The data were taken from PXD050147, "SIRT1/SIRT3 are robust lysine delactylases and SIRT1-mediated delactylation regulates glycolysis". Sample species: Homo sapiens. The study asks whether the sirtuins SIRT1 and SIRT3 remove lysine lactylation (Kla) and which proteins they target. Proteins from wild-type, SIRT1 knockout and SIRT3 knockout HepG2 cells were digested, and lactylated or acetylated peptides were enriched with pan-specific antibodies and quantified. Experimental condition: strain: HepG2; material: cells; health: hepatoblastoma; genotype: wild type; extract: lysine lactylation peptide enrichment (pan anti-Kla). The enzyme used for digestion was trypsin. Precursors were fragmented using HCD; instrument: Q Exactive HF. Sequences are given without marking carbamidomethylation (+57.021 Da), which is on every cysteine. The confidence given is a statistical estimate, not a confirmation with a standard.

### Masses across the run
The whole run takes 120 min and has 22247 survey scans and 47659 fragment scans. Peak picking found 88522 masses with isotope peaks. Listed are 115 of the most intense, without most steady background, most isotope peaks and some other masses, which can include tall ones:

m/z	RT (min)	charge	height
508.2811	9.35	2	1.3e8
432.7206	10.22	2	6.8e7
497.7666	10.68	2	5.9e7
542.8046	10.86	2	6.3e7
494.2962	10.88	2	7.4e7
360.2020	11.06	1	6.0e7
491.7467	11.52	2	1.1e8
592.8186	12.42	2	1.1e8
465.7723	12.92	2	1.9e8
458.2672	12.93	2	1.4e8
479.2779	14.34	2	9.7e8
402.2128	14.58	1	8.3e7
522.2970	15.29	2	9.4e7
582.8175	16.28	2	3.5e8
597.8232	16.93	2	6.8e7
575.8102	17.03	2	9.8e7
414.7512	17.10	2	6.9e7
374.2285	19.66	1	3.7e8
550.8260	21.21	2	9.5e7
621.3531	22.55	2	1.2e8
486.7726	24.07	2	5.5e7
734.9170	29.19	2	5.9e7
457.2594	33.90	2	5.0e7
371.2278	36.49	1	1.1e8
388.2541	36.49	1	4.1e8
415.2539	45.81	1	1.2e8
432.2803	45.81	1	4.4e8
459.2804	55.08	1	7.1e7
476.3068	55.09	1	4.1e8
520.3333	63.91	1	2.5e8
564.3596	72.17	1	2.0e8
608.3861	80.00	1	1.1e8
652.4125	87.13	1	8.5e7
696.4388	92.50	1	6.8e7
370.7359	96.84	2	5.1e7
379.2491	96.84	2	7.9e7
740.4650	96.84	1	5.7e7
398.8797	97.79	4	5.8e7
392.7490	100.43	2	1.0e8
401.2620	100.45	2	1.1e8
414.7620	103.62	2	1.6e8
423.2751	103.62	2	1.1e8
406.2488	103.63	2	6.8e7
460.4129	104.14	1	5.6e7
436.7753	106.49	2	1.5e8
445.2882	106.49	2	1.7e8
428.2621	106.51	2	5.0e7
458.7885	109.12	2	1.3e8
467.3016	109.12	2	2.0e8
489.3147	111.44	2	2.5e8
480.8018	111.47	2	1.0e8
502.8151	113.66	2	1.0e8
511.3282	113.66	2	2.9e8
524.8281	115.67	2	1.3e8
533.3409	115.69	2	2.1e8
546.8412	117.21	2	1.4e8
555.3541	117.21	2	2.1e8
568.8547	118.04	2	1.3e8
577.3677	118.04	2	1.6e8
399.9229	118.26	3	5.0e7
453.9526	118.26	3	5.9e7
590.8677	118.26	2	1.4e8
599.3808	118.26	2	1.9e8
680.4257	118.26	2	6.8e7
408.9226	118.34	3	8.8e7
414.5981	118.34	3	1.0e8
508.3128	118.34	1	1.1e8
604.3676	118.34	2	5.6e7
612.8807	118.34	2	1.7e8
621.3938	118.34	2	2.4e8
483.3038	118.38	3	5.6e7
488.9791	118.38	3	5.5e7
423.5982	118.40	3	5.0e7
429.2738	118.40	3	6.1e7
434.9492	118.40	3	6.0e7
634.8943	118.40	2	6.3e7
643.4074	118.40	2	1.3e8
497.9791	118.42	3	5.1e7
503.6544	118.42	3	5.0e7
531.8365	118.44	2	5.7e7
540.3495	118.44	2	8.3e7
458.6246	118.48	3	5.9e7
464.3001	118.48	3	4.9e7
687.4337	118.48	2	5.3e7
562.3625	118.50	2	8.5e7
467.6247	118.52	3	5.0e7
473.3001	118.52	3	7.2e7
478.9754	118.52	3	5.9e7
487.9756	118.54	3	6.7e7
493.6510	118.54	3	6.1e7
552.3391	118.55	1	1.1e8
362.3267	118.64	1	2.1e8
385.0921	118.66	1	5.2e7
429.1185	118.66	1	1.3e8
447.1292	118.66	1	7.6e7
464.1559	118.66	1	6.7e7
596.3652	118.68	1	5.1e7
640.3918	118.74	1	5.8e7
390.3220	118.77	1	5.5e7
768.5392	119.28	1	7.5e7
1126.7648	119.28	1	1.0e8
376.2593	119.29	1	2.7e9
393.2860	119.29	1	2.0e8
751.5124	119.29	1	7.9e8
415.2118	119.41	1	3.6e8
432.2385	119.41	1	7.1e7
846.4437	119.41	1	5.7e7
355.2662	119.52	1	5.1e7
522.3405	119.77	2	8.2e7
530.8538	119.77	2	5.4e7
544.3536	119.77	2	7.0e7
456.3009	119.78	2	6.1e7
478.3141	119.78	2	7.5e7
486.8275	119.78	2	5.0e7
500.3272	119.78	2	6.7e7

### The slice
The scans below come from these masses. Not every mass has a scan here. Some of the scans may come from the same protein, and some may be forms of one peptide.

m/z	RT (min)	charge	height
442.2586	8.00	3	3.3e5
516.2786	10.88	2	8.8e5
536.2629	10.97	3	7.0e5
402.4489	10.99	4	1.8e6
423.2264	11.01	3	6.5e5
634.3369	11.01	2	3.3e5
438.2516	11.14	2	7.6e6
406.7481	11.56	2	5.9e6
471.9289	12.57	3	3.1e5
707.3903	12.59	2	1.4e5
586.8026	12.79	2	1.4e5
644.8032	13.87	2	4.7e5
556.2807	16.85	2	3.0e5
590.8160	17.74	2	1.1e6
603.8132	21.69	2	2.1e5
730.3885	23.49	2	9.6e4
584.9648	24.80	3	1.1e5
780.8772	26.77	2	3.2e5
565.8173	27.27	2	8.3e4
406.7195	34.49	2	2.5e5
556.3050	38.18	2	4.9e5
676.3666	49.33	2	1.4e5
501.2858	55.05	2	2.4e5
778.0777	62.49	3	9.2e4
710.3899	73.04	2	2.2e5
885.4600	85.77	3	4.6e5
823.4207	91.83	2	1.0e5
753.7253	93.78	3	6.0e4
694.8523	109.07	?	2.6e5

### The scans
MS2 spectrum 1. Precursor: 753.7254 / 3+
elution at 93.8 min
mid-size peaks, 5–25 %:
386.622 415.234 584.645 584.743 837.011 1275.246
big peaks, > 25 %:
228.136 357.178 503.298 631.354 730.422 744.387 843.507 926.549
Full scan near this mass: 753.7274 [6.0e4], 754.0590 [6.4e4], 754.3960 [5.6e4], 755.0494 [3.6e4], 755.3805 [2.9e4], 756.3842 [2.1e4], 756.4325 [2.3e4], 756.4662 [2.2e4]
Fragment assignments:
  503.30 y_4
  631.35 y_5 +Q
  730.42 y_6 +V
  843.51 y_7 +I
  228.14 b_2 +IN
  357.18 b_3 +E
  415.23 y_3-NH3
  926.55 y_8-CH4SO
Proposed sequence: INELPTEETEIM[+15.9949]IVQAK[+72.0211]GR (0.40); or another sequence or form (0.60)
From: Bromodomain-containing protein 4 (BRD4, O60885), if the peptide is right

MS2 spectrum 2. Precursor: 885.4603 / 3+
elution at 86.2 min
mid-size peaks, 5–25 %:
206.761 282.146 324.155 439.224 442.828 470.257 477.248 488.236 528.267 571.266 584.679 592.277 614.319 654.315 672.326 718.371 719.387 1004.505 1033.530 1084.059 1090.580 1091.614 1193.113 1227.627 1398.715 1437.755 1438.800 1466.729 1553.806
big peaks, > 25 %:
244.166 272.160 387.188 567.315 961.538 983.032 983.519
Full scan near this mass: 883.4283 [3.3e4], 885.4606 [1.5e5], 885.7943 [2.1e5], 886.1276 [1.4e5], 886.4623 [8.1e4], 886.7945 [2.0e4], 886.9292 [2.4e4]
Fragment assignments:
  244.17 y_2 +PK
  470.26 y_4 +PE
  567.32 y_5 +P
  961.54 y_9
  1090.58 y_10 +E
  1227.63 y_11 +H
  614.32 y_11++
  1437.76 y_13 +PI
  719.39 y_13++
  983.03 y_18++
  1033.53 y_19++ +T
  1084.06 y_20++ +T
  272.16 b_2 +K[+72.0211]A
  387.19 b_3 +D
  488.24 b_4 +T
  571.27 b_5-H2O
  672.33 b_6-H2O
  282.15 internal PPS
  324.16 internal EPP
  477.25 internal PIHE
  528.27 internal PTTID
Proposed sequence: K[+72.0211]ADTTTPTTIDPIHEPPSLPPEPK (0.90)
From: Bromodomain-containing protein 4 (BRD4, O60885)

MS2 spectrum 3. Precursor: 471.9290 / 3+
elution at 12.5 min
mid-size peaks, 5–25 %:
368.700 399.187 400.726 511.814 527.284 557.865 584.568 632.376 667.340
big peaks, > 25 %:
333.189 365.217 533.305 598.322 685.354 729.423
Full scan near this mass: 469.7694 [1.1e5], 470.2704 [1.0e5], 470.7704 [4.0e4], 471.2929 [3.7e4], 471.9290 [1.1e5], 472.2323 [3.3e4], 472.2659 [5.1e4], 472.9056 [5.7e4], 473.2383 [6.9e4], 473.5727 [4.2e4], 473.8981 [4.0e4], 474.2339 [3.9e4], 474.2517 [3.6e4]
Fragment assignments:
  333.19 y_3 +ASR
  533.31 y_4 +K[+72.0211]
  632.38 y_5 +V
  729.42 y_6 +P
  365.22 y_6++
  527.28 b_5
  598.32 b_6 +A
  685.35 b_7 +S
  667.34 b_7-H2O
  399.19 internal PTAE
Proposed sequence: KPTAEASPVK[+72.0211]ASR (0.90)
From: Uncharacterized protein C15orf39 (C15orf39, Q6ZRI6)

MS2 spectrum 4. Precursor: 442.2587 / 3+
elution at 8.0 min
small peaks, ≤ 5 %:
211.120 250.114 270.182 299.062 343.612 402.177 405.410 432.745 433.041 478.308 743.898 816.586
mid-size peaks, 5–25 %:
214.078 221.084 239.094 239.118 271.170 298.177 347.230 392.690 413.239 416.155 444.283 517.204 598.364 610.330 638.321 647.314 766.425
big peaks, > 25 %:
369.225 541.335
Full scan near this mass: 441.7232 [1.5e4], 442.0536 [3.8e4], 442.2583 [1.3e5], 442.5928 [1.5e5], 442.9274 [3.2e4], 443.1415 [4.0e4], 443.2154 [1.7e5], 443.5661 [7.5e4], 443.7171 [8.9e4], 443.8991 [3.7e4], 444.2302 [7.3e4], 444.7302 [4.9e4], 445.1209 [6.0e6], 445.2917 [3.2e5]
Fragment assignments:
  347.23 y_2 +K[+72.0211]K
  444.28 y_3 +P
  541.34 y_4 +P
  271.17 y_4++
  598.36 y_10++
  638.32 b_6-H2O
  766.43 b_7-H2O
Proposed sequence: ESSRPVKPPK[+72.0211]K (0.35); or another sequence or form (0.65)
From: Bromodomain-containing protein 4 (BRD4, O60885), if the peptide is right

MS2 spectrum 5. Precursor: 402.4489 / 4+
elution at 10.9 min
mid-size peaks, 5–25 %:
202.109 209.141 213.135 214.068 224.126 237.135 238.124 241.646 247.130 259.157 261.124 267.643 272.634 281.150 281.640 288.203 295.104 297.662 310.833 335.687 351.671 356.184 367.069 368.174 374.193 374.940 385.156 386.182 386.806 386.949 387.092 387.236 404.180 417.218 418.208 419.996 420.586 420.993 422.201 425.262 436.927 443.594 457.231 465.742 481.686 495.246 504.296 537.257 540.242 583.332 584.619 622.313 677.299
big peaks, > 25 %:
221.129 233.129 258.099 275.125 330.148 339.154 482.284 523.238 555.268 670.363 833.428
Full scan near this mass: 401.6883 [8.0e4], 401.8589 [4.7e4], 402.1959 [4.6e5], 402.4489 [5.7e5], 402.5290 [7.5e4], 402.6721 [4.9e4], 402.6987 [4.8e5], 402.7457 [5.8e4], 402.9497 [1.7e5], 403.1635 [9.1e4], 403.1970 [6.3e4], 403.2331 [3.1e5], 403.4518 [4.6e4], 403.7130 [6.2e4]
Fragment assignments:
  288.20 y_2 +LR
  425.26 y_3 +H
  213.14 y_3++
  482.28 y_4 +G
  241.65 y_4++
  583.33 y_5 +T
  670.36 y_6 +S
  335.69 y_6++
  224.13 y_6+++
  833.43 y_7 +Y
  417.22 y_7++
  465.74 y_8++ +P
  310.83 y_8+++
  275.13 b_2 +HH
  238.12 b_3++ +K[+72.0211]
  281.64 b_4++ +S
  677.30 b_5 +D
  339.15 b_5++
  457.23 b_3-H2O
  272.63 b_4-H2O++
  330.15 b_5-H2O++
  247.13 a_2
  233.13 internal PY-CO
  261.12 internal PY
  540.24 internal HK[+72.0211]SD
Proposed sequence: HHK[+72.0211]SDPYSTGHLR (0.90)
From: Bromodomain-containing protein 4 (BRD4, O60885)

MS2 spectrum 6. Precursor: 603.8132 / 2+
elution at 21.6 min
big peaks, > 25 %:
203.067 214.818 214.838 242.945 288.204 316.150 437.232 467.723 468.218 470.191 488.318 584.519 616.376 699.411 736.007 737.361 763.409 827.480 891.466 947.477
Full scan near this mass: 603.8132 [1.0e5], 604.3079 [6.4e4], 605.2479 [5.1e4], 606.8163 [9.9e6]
Fragment assignments:
  288.20 y_2 +IR
  488.32 y_3 +K[+72.0211]
  616.38 y_4 +Q
  763.41 y_5 +M[+15.9949]
  891.47 y_6 +Q
  203.07 b_2 +SD
  316.15 b_3 +L
  699.41 y_5-CH4SO
Proposed sequence: SDLQM[+15.9949]QK[+72.0211]IR (0.90)
From: Probable rRNA-processing protein EBP2 (EBNA1BP2, Q99848)

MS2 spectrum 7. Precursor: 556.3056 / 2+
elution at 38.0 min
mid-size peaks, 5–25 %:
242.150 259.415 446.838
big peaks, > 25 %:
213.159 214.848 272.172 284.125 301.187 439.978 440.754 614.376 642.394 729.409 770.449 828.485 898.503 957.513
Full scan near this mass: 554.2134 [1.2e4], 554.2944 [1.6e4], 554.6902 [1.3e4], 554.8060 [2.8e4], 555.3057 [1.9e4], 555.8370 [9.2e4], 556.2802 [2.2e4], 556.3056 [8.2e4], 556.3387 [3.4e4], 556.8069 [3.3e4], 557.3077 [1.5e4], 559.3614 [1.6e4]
Fragment assignments: none made
Proposed sequence: unidentified

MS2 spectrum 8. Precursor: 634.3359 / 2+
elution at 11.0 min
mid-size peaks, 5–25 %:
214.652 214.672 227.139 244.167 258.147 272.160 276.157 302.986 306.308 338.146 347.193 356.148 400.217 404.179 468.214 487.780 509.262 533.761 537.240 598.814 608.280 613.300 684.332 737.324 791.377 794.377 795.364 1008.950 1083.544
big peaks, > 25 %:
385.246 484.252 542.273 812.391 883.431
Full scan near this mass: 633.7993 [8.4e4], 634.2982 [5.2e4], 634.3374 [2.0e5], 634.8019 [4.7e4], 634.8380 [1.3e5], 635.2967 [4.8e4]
Fragment assignments:
  276.16 y_2 +EK
  347.19 y_3 +A
  484.25 y_4 +H
  613.30 y_5 +E
  684.33 y_6 +A
  812.39 y_7 +Q
  883.43 y_8 +A
  1083.54 y_9 +K[+72.0211]
  542.27 y_9++
  598.81 y_10++ +L
  385.25 b_3 +ALK[+72.0211]
  258.15 y_2-H2O
  794.38 y_7-H2O
  795.36 y_7-NH3
  533.76 y_9-NH3++
  244.17 internal K[+72.0211]A-CO
  272.16 internal K[+72.0211]A
  338.15 internal AEH
  400.22 internal K[+72.0211]AQ
Proposed sequence: ALK[+72.0211]AQAEHAEK (0.90)
From: Bromodomain-containing protein 4 (BRD4, O60885)

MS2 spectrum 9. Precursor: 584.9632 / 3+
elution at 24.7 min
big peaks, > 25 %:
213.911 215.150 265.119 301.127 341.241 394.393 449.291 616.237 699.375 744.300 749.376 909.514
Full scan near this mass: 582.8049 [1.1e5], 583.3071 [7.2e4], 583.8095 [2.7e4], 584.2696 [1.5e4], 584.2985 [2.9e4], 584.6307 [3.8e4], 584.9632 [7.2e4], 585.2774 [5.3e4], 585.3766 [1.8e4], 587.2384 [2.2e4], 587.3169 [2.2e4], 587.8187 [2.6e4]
Fragment assignments:
  699.38 y_5
  909.51 y_7 +PL
  301.13 b_2 +HY
  616.24 b_5 +EDA
  744.30 b_6 +Q
Proposed sequence: HYEDAQVPLTNHK[+72.0211]K via the M+1 peak (0.40); or another sequence or form (0.60)
From: Ubiquitin carboxyl-terminal hydrolase 3 (USP3, Q9Y6I4), if the peptide is right

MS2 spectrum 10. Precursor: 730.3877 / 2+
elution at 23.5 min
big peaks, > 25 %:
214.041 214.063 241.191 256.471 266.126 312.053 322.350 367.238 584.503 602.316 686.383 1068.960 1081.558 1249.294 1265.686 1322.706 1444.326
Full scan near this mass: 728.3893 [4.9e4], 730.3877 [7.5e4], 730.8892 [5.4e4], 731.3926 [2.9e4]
Fragment assignments:
  1081.56 y_8
  1265.69 y_10 +AI
  1322.71 y_11 +G
  266.13 b_3 +HGA
Proposed sequence: HGAITNTK[+72.0211]VQYR (0.40); or another sequence or form (0.60)
From: B-cell lymphoma 6 protein (BCL6, P41182), if the peptide is right

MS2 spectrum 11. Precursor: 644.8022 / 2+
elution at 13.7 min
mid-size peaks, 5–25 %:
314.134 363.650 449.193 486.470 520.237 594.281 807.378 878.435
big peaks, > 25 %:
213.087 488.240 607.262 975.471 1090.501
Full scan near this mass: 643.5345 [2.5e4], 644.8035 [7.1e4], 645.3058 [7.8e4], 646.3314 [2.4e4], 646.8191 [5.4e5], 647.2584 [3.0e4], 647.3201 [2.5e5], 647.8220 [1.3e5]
Fragment assignments:
  449.19 y_4
  520.24 y_5 +A
  607.26 y_6 +S
  807.38 y_7 +K[+72.0211]
  975.47 y_9 +PA
  488.24 y_9++
  1090.50 y_10 +D
  594.28 y_11++ +P
  314.13 b_3 +TPD
  213.09 internal PD
Proposed sequence: TPDPAK[+72.0211]SAGGCR (0.90)
From: UPF0690 protein C1orf52 (C1orf52, Q8N6N3)

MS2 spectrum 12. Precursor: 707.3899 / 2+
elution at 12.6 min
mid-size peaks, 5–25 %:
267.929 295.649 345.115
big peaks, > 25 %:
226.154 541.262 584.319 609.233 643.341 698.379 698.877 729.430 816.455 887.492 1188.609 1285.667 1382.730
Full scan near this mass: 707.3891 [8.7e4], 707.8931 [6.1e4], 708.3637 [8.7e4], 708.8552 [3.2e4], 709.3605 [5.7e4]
Fragment assignments:
  729.43 y_6
  816.46 y_7 +S
  887.49 y_8 +A
  1188.61 y_11 +TAE
  1285.67 y_12 +P
  643.34 y_12++
  226.15 b_2 +KP
  698.38 precursor-H2O++
  698.88 precursor-NH3++
Proposed sequence: KPTAEASPVK[+72.0211]ASR (0.35); or another sequence or form (0.65)
From: Uncharacterized protein C15orf39 (C15orf39, Q6ZRI6), if the peptide is right

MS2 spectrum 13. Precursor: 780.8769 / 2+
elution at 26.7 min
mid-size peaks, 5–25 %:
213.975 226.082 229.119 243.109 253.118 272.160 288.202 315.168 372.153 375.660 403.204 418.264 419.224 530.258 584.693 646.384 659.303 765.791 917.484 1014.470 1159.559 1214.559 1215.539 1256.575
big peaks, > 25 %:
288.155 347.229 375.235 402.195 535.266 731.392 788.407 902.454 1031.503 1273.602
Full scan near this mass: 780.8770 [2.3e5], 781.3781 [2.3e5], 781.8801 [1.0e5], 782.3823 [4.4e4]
Fragment assignments:
  288.20 y_2 +LR
  375.24 y_3 +S
  535.27 y_4 +C
  731.39 y_6 +PV
  788.41 y_7 +G
  902.45 y_8 +N
  1031.50 y_9 +E
  1159.56 y_10 +Q
  1273.60 y_11 +N
  288.16 b_2 +SK[+72.0211]
  402.20 b_3 +N
  530.26 b_4 +Q
  659.30 b_5 +E
  1014.47 y_9-NH3
  1256.58 y_11-NH3
  243.11 internal NQ
  315.17 internal K[+72.0211]N
  372.15 internal NQE
Proposed sequence: SK[+72.0211]NQENGPVCSLR (0.90)
From: Ubiquitin carboxyl-terminal hydrolase 3 (USP3, Q9Y6I4)

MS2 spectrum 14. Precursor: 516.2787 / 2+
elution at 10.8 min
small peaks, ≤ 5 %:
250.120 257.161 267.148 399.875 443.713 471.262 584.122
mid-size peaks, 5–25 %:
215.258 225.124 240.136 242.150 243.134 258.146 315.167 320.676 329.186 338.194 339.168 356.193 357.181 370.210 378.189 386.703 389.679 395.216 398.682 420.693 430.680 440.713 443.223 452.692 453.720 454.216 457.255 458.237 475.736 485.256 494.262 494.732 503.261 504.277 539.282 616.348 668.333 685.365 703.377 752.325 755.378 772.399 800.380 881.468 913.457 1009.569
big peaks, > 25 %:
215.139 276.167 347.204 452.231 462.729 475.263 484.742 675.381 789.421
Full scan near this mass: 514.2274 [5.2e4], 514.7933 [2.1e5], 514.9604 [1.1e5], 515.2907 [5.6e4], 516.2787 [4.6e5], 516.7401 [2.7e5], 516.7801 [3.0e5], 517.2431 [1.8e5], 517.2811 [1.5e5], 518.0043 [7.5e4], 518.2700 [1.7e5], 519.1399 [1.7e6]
Fragment assignments:
  276.17 y_2 +TR
  347.20 y_3 +A
  475.26 y_4 +Q
  675.38 y_5 +K[+72.0211]
  338.19 y_5++
  789.42 y_6 +N
  395.22 y_6++
  243.13 b_2 +EI
  357.18 b_3 +N
  457.26 y_4-H2O
  458.24 y_4-NH3
  772.40 y_6-NH3
  386.70 y_6-NH3++
  225.12 b_2-H2O
  339.17 b_3-H2O
  539.28 b_4-H2O
  668.33 b_5-NH3
  215.14 a_2
  329.19 a_3
  315.17 internal NK[+72.0211]
  443.22 internal NK[+72.0211]Q
Proposed sequence: EINK[+72.0211]QATR (0.90)
From: ADP-ribosylation factor-like protein 6-interacting protein 4 (ARL6IP4, Q66PJ3)

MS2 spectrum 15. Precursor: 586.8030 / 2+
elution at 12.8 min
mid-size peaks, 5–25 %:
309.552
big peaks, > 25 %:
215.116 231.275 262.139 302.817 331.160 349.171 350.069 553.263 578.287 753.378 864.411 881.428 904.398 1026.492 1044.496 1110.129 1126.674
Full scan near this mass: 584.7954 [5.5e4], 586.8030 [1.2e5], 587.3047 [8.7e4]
Fragment assignments:
  262.14 y_2 +DK
  349.17 y_3 +S
  553.26 y_5 +GF
  753.38 y_6 +K[+72.0211]
  881.43 y_7 +Q
  1044.50 y_8 +Y
  1026.49 b_8
  331.16 y_3-H2O
  864.41 y_7-NH3
  578.29 precursor-NH3++
Proposed sequence: KYQK[+72.0211]GFSDK (0.75); or another sequence or form (0.25)
From: Probable rRNA-processing protein EBP2 (EBNA1BP2, Q99848), if the peptide is right

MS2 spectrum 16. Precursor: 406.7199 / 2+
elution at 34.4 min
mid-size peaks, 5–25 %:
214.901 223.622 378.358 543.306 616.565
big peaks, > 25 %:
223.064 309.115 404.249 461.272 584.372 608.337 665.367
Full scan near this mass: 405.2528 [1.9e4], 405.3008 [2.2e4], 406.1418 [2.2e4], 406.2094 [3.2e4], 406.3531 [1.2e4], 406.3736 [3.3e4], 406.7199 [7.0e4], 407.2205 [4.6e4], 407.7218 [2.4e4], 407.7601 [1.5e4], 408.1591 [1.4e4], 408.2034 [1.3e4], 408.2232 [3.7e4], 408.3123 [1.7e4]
Fragment assignments:
  404.25 y_3 +GK[+72.0211]K
  461.27 y_4 +G
  608.34 y_5 +F
  665.37 y_6 +G
Proposed sequence: FGFGGK[+72.0211]K (0.75); or FGFGGKK[+72.0211] (0.15)
From: Probable rRNA-processing protein EBP2 (EBNA1BP2, Q99848)

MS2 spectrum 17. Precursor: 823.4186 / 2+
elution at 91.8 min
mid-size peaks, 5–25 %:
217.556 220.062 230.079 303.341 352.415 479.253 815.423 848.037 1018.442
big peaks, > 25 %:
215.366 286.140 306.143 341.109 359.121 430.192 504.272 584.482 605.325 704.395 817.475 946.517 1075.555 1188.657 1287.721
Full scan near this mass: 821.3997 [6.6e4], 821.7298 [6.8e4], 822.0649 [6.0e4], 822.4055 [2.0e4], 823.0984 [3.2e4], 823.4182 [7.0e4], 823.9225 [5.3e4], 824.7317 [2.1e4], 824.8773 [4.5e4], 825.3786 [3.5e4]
Fragment assignments:
  504.27 y_3 +K[+72.0211]ER
  605.33 y_4 +T
  704.40 y_5 +V
  817.48 y_6 +I
  946.52 y_7 +E
  1075.56 y_8 +E
  1188.66 y_9 +L
  1287.72 y_10 +V
  230.08 b_3 +GDG
  359.12 b_4 +E
  341.11 b_4-H2O
  286.14 internal GEV
Proposed sequence: GDGEVLEEIVTK[+72.0211]ER (0.90)
From: ADP-ribosylation factor-like protein 6-interacting protein 4 (ARL6IP4, Q66PJ3)

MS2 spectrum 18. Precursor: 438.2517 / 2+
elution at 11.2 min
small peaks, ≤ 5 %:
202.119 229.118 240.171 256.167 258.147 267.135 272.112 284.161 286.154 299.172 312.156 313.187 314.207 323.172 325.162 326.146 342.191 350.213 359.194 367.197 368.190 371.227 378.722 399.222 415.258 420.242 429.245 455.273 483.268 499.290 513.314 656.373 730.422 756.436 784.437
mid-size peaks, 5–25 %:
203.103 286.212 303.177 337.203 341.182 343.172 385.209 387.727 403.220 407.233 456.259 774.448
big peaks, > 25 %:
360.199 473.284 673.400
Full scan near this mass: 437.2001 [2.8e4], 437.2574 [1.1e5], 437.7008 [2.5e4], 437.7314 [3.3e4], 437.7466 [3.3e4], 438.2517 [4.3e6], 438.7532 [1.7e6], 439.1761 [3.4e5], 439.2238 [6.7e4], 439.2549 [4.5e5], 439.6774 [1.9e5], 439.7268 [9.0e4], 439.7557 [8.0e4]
Fragment assignments:
  303.18 y_2 +QR
  360.20 y_3 +G
  473.28 y_4 +L
  673.40 y_5 +K[+72.0211]
  337.20 y_5++
  774.45 y_6 +T
  387.73 y_6++
  203.10 b_2 +TT
  403.22 b_3 +K[+72.0211]
  286.15 y_2-NH3
  343.17 y_3-NH3
  455.27 y_4-H2O
  456.26 y_4-NH3
  656.37 y_5-NH3
  756.44 y_6-H2O
  378.72 y_6-H2O++
  385.21 b_3-H2O
  342.19 b_6-H2O++
  429.25 precursor-H2O++
  286.21 internal K[+72.0211]L-CO
  299.17 internal LGQ
  314.21 internal K[+72.0211]L
  371.23 internal K[+72.0211]LG
  415.26 internal TK[+72.0211]L
  499.29 internal K[+72.0211]LGQ
Proposed sequence: TTK[+72.0211]LGQR (0.90)
From: Bromodomain-containing protein 4 (BRD4, O60885)

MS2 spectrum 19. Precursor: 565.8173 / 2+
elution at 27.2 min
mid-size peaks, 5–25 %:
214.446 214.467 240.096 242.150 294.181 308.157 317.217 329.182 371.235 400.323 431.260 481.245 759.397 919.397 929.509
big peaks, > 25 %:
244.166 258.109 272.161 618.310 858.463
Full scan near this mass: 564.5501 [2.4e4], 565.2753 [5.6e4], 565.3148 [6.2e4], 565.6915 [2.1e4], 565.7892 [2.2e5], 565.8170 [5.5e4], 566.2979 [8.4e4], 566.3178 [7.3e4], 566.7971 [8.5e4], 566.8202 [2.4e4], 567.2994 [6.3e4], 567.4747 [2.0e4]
Fragment assignments:
  317.22 y_3 +GLK
  431.26 y_4 +N
  759.40 y_7 +NDV
  858.46 y_8 +V
  929.51 y_9 +A
  272.16 b_2 +K[+72.0211]A
  244.17 a_2
Proposed sequence: K[+72.0211]AVNDVNGLK via the M+1 peak (0.90)
From: Probable rRNA-processing protein EBP2 (EBNA1BP2, Q99848)

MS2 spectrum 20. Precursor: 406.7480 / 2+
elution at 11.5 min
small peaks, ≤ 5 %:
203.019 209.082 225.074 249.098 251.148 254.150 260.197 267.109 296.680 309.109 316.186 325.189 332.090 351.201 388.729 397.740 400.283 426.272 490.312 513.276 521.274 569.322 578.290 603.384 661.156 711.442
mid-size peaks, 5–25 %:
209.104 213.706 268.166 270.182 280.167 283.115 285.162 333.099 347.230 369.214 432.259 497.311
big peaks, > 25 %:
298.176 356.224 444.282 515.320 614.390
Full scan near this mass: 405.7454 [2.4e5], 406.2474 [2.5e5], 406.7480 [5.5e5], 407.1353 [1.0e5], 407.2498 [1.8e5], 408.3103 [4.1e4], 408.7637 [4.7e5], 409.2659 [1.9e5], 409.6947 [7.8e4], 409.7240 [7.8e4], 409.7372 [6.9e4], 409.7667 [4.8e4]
Fragment assignments:
  347.23 y_2 +K[+72.0211]K
  444.28 y_3 +P
  515.32 y_4 +A
  614.39 y_5 +V
  711.44 y_6 +P
  356.22 y_6++
  298.18 b_3 +TPV
  369.21 b_4 +A
  426.27 y_3-H2O
  497.31 y_4-H2O
  280.17 b_3-H2O
  351.20 b_4-H2O
  270.18 a_3
  397.74 precursor-H2O++
  268.17 internal PVA
Proposed sequence: TPVAPK[+72.0211]K (0.40); or TPVAPKK[+72.0211] (0.35); or another sequence or form (0.25)
From: Bromodomain-containing protein 4 (BRD4, O60885), if the peptide is right

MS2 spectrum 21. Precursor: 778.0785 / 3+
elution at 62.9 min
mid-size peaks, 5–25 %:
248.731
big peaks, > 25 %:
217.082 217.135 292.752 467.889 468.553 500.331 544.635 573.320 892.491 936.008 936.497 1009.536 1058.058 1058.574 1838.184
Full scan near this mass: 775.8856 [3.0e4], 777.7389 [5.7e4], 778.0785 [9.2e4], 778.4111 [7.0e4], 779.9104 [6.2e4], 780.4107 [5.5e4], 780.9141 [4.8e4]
Fragment assignments:
  573.32 y_5
  892.49 y_15++
  936.01 y_16++ +S
  1009.54 y_17++ +F
  1058.06 y_18++ +P
  217.08 b_2 +SE
Proposed sequence: SEPFSPSLRPEPPK[+72.0211]HPESIK via the M+1 peak (0.40); or another sequence or form (0.60)
From: Bromodomain-containing protein 4 (BRD4, O60885), if the peptide is right

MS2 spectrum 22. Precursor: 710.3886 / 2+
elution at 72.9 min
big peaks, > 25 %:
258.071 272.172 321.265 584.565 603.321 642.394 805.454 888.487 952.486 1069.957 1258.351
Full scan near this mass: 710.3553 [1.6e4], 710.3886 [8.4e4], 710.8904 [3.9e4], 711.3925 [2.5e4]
Fragment assignments:
  272.17 y_2 +PR
  642.39 y_5 +GK[+72.0211]L
  805.45 y_6 +Y
  952.49 y_7 +M[+15.9949]
  603.32 y_10++ +GPV
Proposed sequence: TLGPVM[+15.9949]YGK[+72.0211]LPR (0.40); or another sequence or form (0.60)
From: Uncharacterized protein C15orf39 (C15orf39, Q6ZRI6), if the peptide is right

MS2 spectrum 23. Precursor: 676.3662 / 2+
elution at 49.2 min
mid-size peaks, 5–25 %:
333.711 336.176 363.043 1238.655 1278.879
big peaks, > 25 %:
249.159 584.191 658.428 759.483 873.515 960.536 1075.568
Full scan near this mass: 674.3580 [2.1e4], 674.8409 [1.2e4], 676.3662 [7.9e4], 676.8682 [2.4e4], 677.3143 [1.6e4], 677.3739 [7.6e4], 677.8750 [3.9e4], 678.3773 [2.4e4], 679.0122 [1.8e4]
Fragment assignments:
  658.43 y_5
  759.48 y_6 +T
  873.52 y_7 +N
  960.54 y_8 +S
  1075.57 y_9 +D
  1238.66 y_10 +Y
  249.16 a_2
Proposed sequence: IYDSNTGK[+72.0211]LIR (0.85); or another sequence or form (0.15)
From: RNA polymerase II subunit A C-terminal domain phosphatase (CTDP1, Q9Y5B0)

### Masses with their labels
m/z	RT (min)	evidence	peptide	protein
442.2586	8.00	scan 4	ESSRPVKPPK[+72.0211]K (only a guess)	BRD4, if the peptide is right
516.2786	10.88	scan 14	EINK[+72.0211]QATR	ARL6IP4
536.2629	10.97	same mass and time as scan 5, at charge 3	HHK[+72.0211]SDPYSTGHLR	BRD4
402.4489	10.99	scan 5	HHK[+72.0211]SDPYSTGHLR	BRD4
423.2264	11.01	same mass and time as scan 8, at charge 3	ALK[+72.0211]AQAEHAEK	BRD4
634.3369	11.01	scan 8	ALK[+72.0211]AQAEHAEK	BRD4
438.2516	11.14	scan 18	TTK[+72.0211]LGQR	BRD4
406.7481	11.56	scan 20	TPVAPK[+72.0211]K (only a guess)	BRD4, if the peptide is right
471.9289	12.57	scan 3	KPTAEASPVK[+72.0211]ASR	C15orf39
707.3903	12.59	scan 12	KPTAEASPVK[+72.0211]ASR (only a guess)	C15orf39, if the peptide is right
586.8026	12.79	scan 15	KYQK[+72.0211]GFSDK (uncertain)	EBNA1BP2, if the peptide is right
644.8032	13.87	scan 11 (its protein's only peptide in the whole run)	TPDPAK[+72.0211]SAGGCR	C1orf52 (rests on one peptide)
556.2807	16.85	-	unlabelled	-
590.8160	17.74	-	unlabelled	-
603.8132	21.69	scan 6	SDLQM[+15.9949]QK[+72.0211]IR	EBNA1BP2
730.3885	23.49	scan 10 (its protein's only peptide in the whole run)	HGAITNTK[+72.0211]VQYR (only a guess)	BCL6, if the peptide is right (rests on one peptide)
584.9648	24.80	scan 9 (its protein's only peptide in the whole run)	HYEDAQVPLTNHK[+72.0211]K via the M+1 peak (only a guess)	USP3, if the peptide is right (rests on one peptide)
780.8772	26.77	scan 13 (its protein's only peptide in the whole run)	SK[+72.0211]NQENGPVCSLR	USP3 (rests on one peptide)
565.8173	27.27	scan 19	K[+72.0211]AVNDVNGLK via the M+1 peak	EBNA1BP2
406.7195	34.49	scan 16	FGFGGK[+72.0211]K (site uncertain)	EBNA1BP2
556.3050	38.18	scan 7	unlabelled	-
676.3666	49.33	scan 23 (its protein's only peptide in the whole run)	IYDSNTGK[+72.0211]LIR	CTDP1 (rests on one peptide)
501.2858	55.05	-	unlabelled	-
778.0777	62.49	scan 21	SEPFSPSLRPEPPK[+72.0211]HPESIK via the M+1 peak (only a guess)	BRD4, if the peptide is right
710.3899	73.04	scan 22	TLGPVM[+15.9949]YGK[+72.0211]LPR (only a guess)	C15orf39, if the peptide is right
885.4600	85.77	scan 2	K[+72.0211]ADTTTPTTIDPIHEPPSLPPEPK	BRD4
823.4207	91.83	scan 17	GDGEVLEEIVTK[+72.0211]ER	ARL6IP4
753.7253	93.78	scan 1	INELPTEETEIM[+15.9949]IVQAK[+72.0211]GR (only a guess)	BRD4, if the peptide is right
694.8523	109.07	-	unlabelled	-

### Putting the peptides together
- Scans 2, 5, 8 and 18: 4 peptides of Bromodomain-containing protein 4 (BRD4, O60885). These scans cover residues 291-321, 1048-1060 and 1240-1250 of its 1362 residues. Scans 1, 4, 20 and 21 may belong here too.
- Scans 6, 16 and 19: 3 peptides of Probable rRNA-processing protein EBP2 (EBNA1BP2, Q99848). These scans cover residues 45-54, 143-151 and 248-254 of its 306 residues. Scan 15 may belong here too.
- Scans 14 and 17: 2 peptides of ADP-ribosylation factor-like protein 6-interacting protein 4 (ARL6IP4, Q66PJ3). These scans cover residues 200-213 and 216-223 of its 237 residues.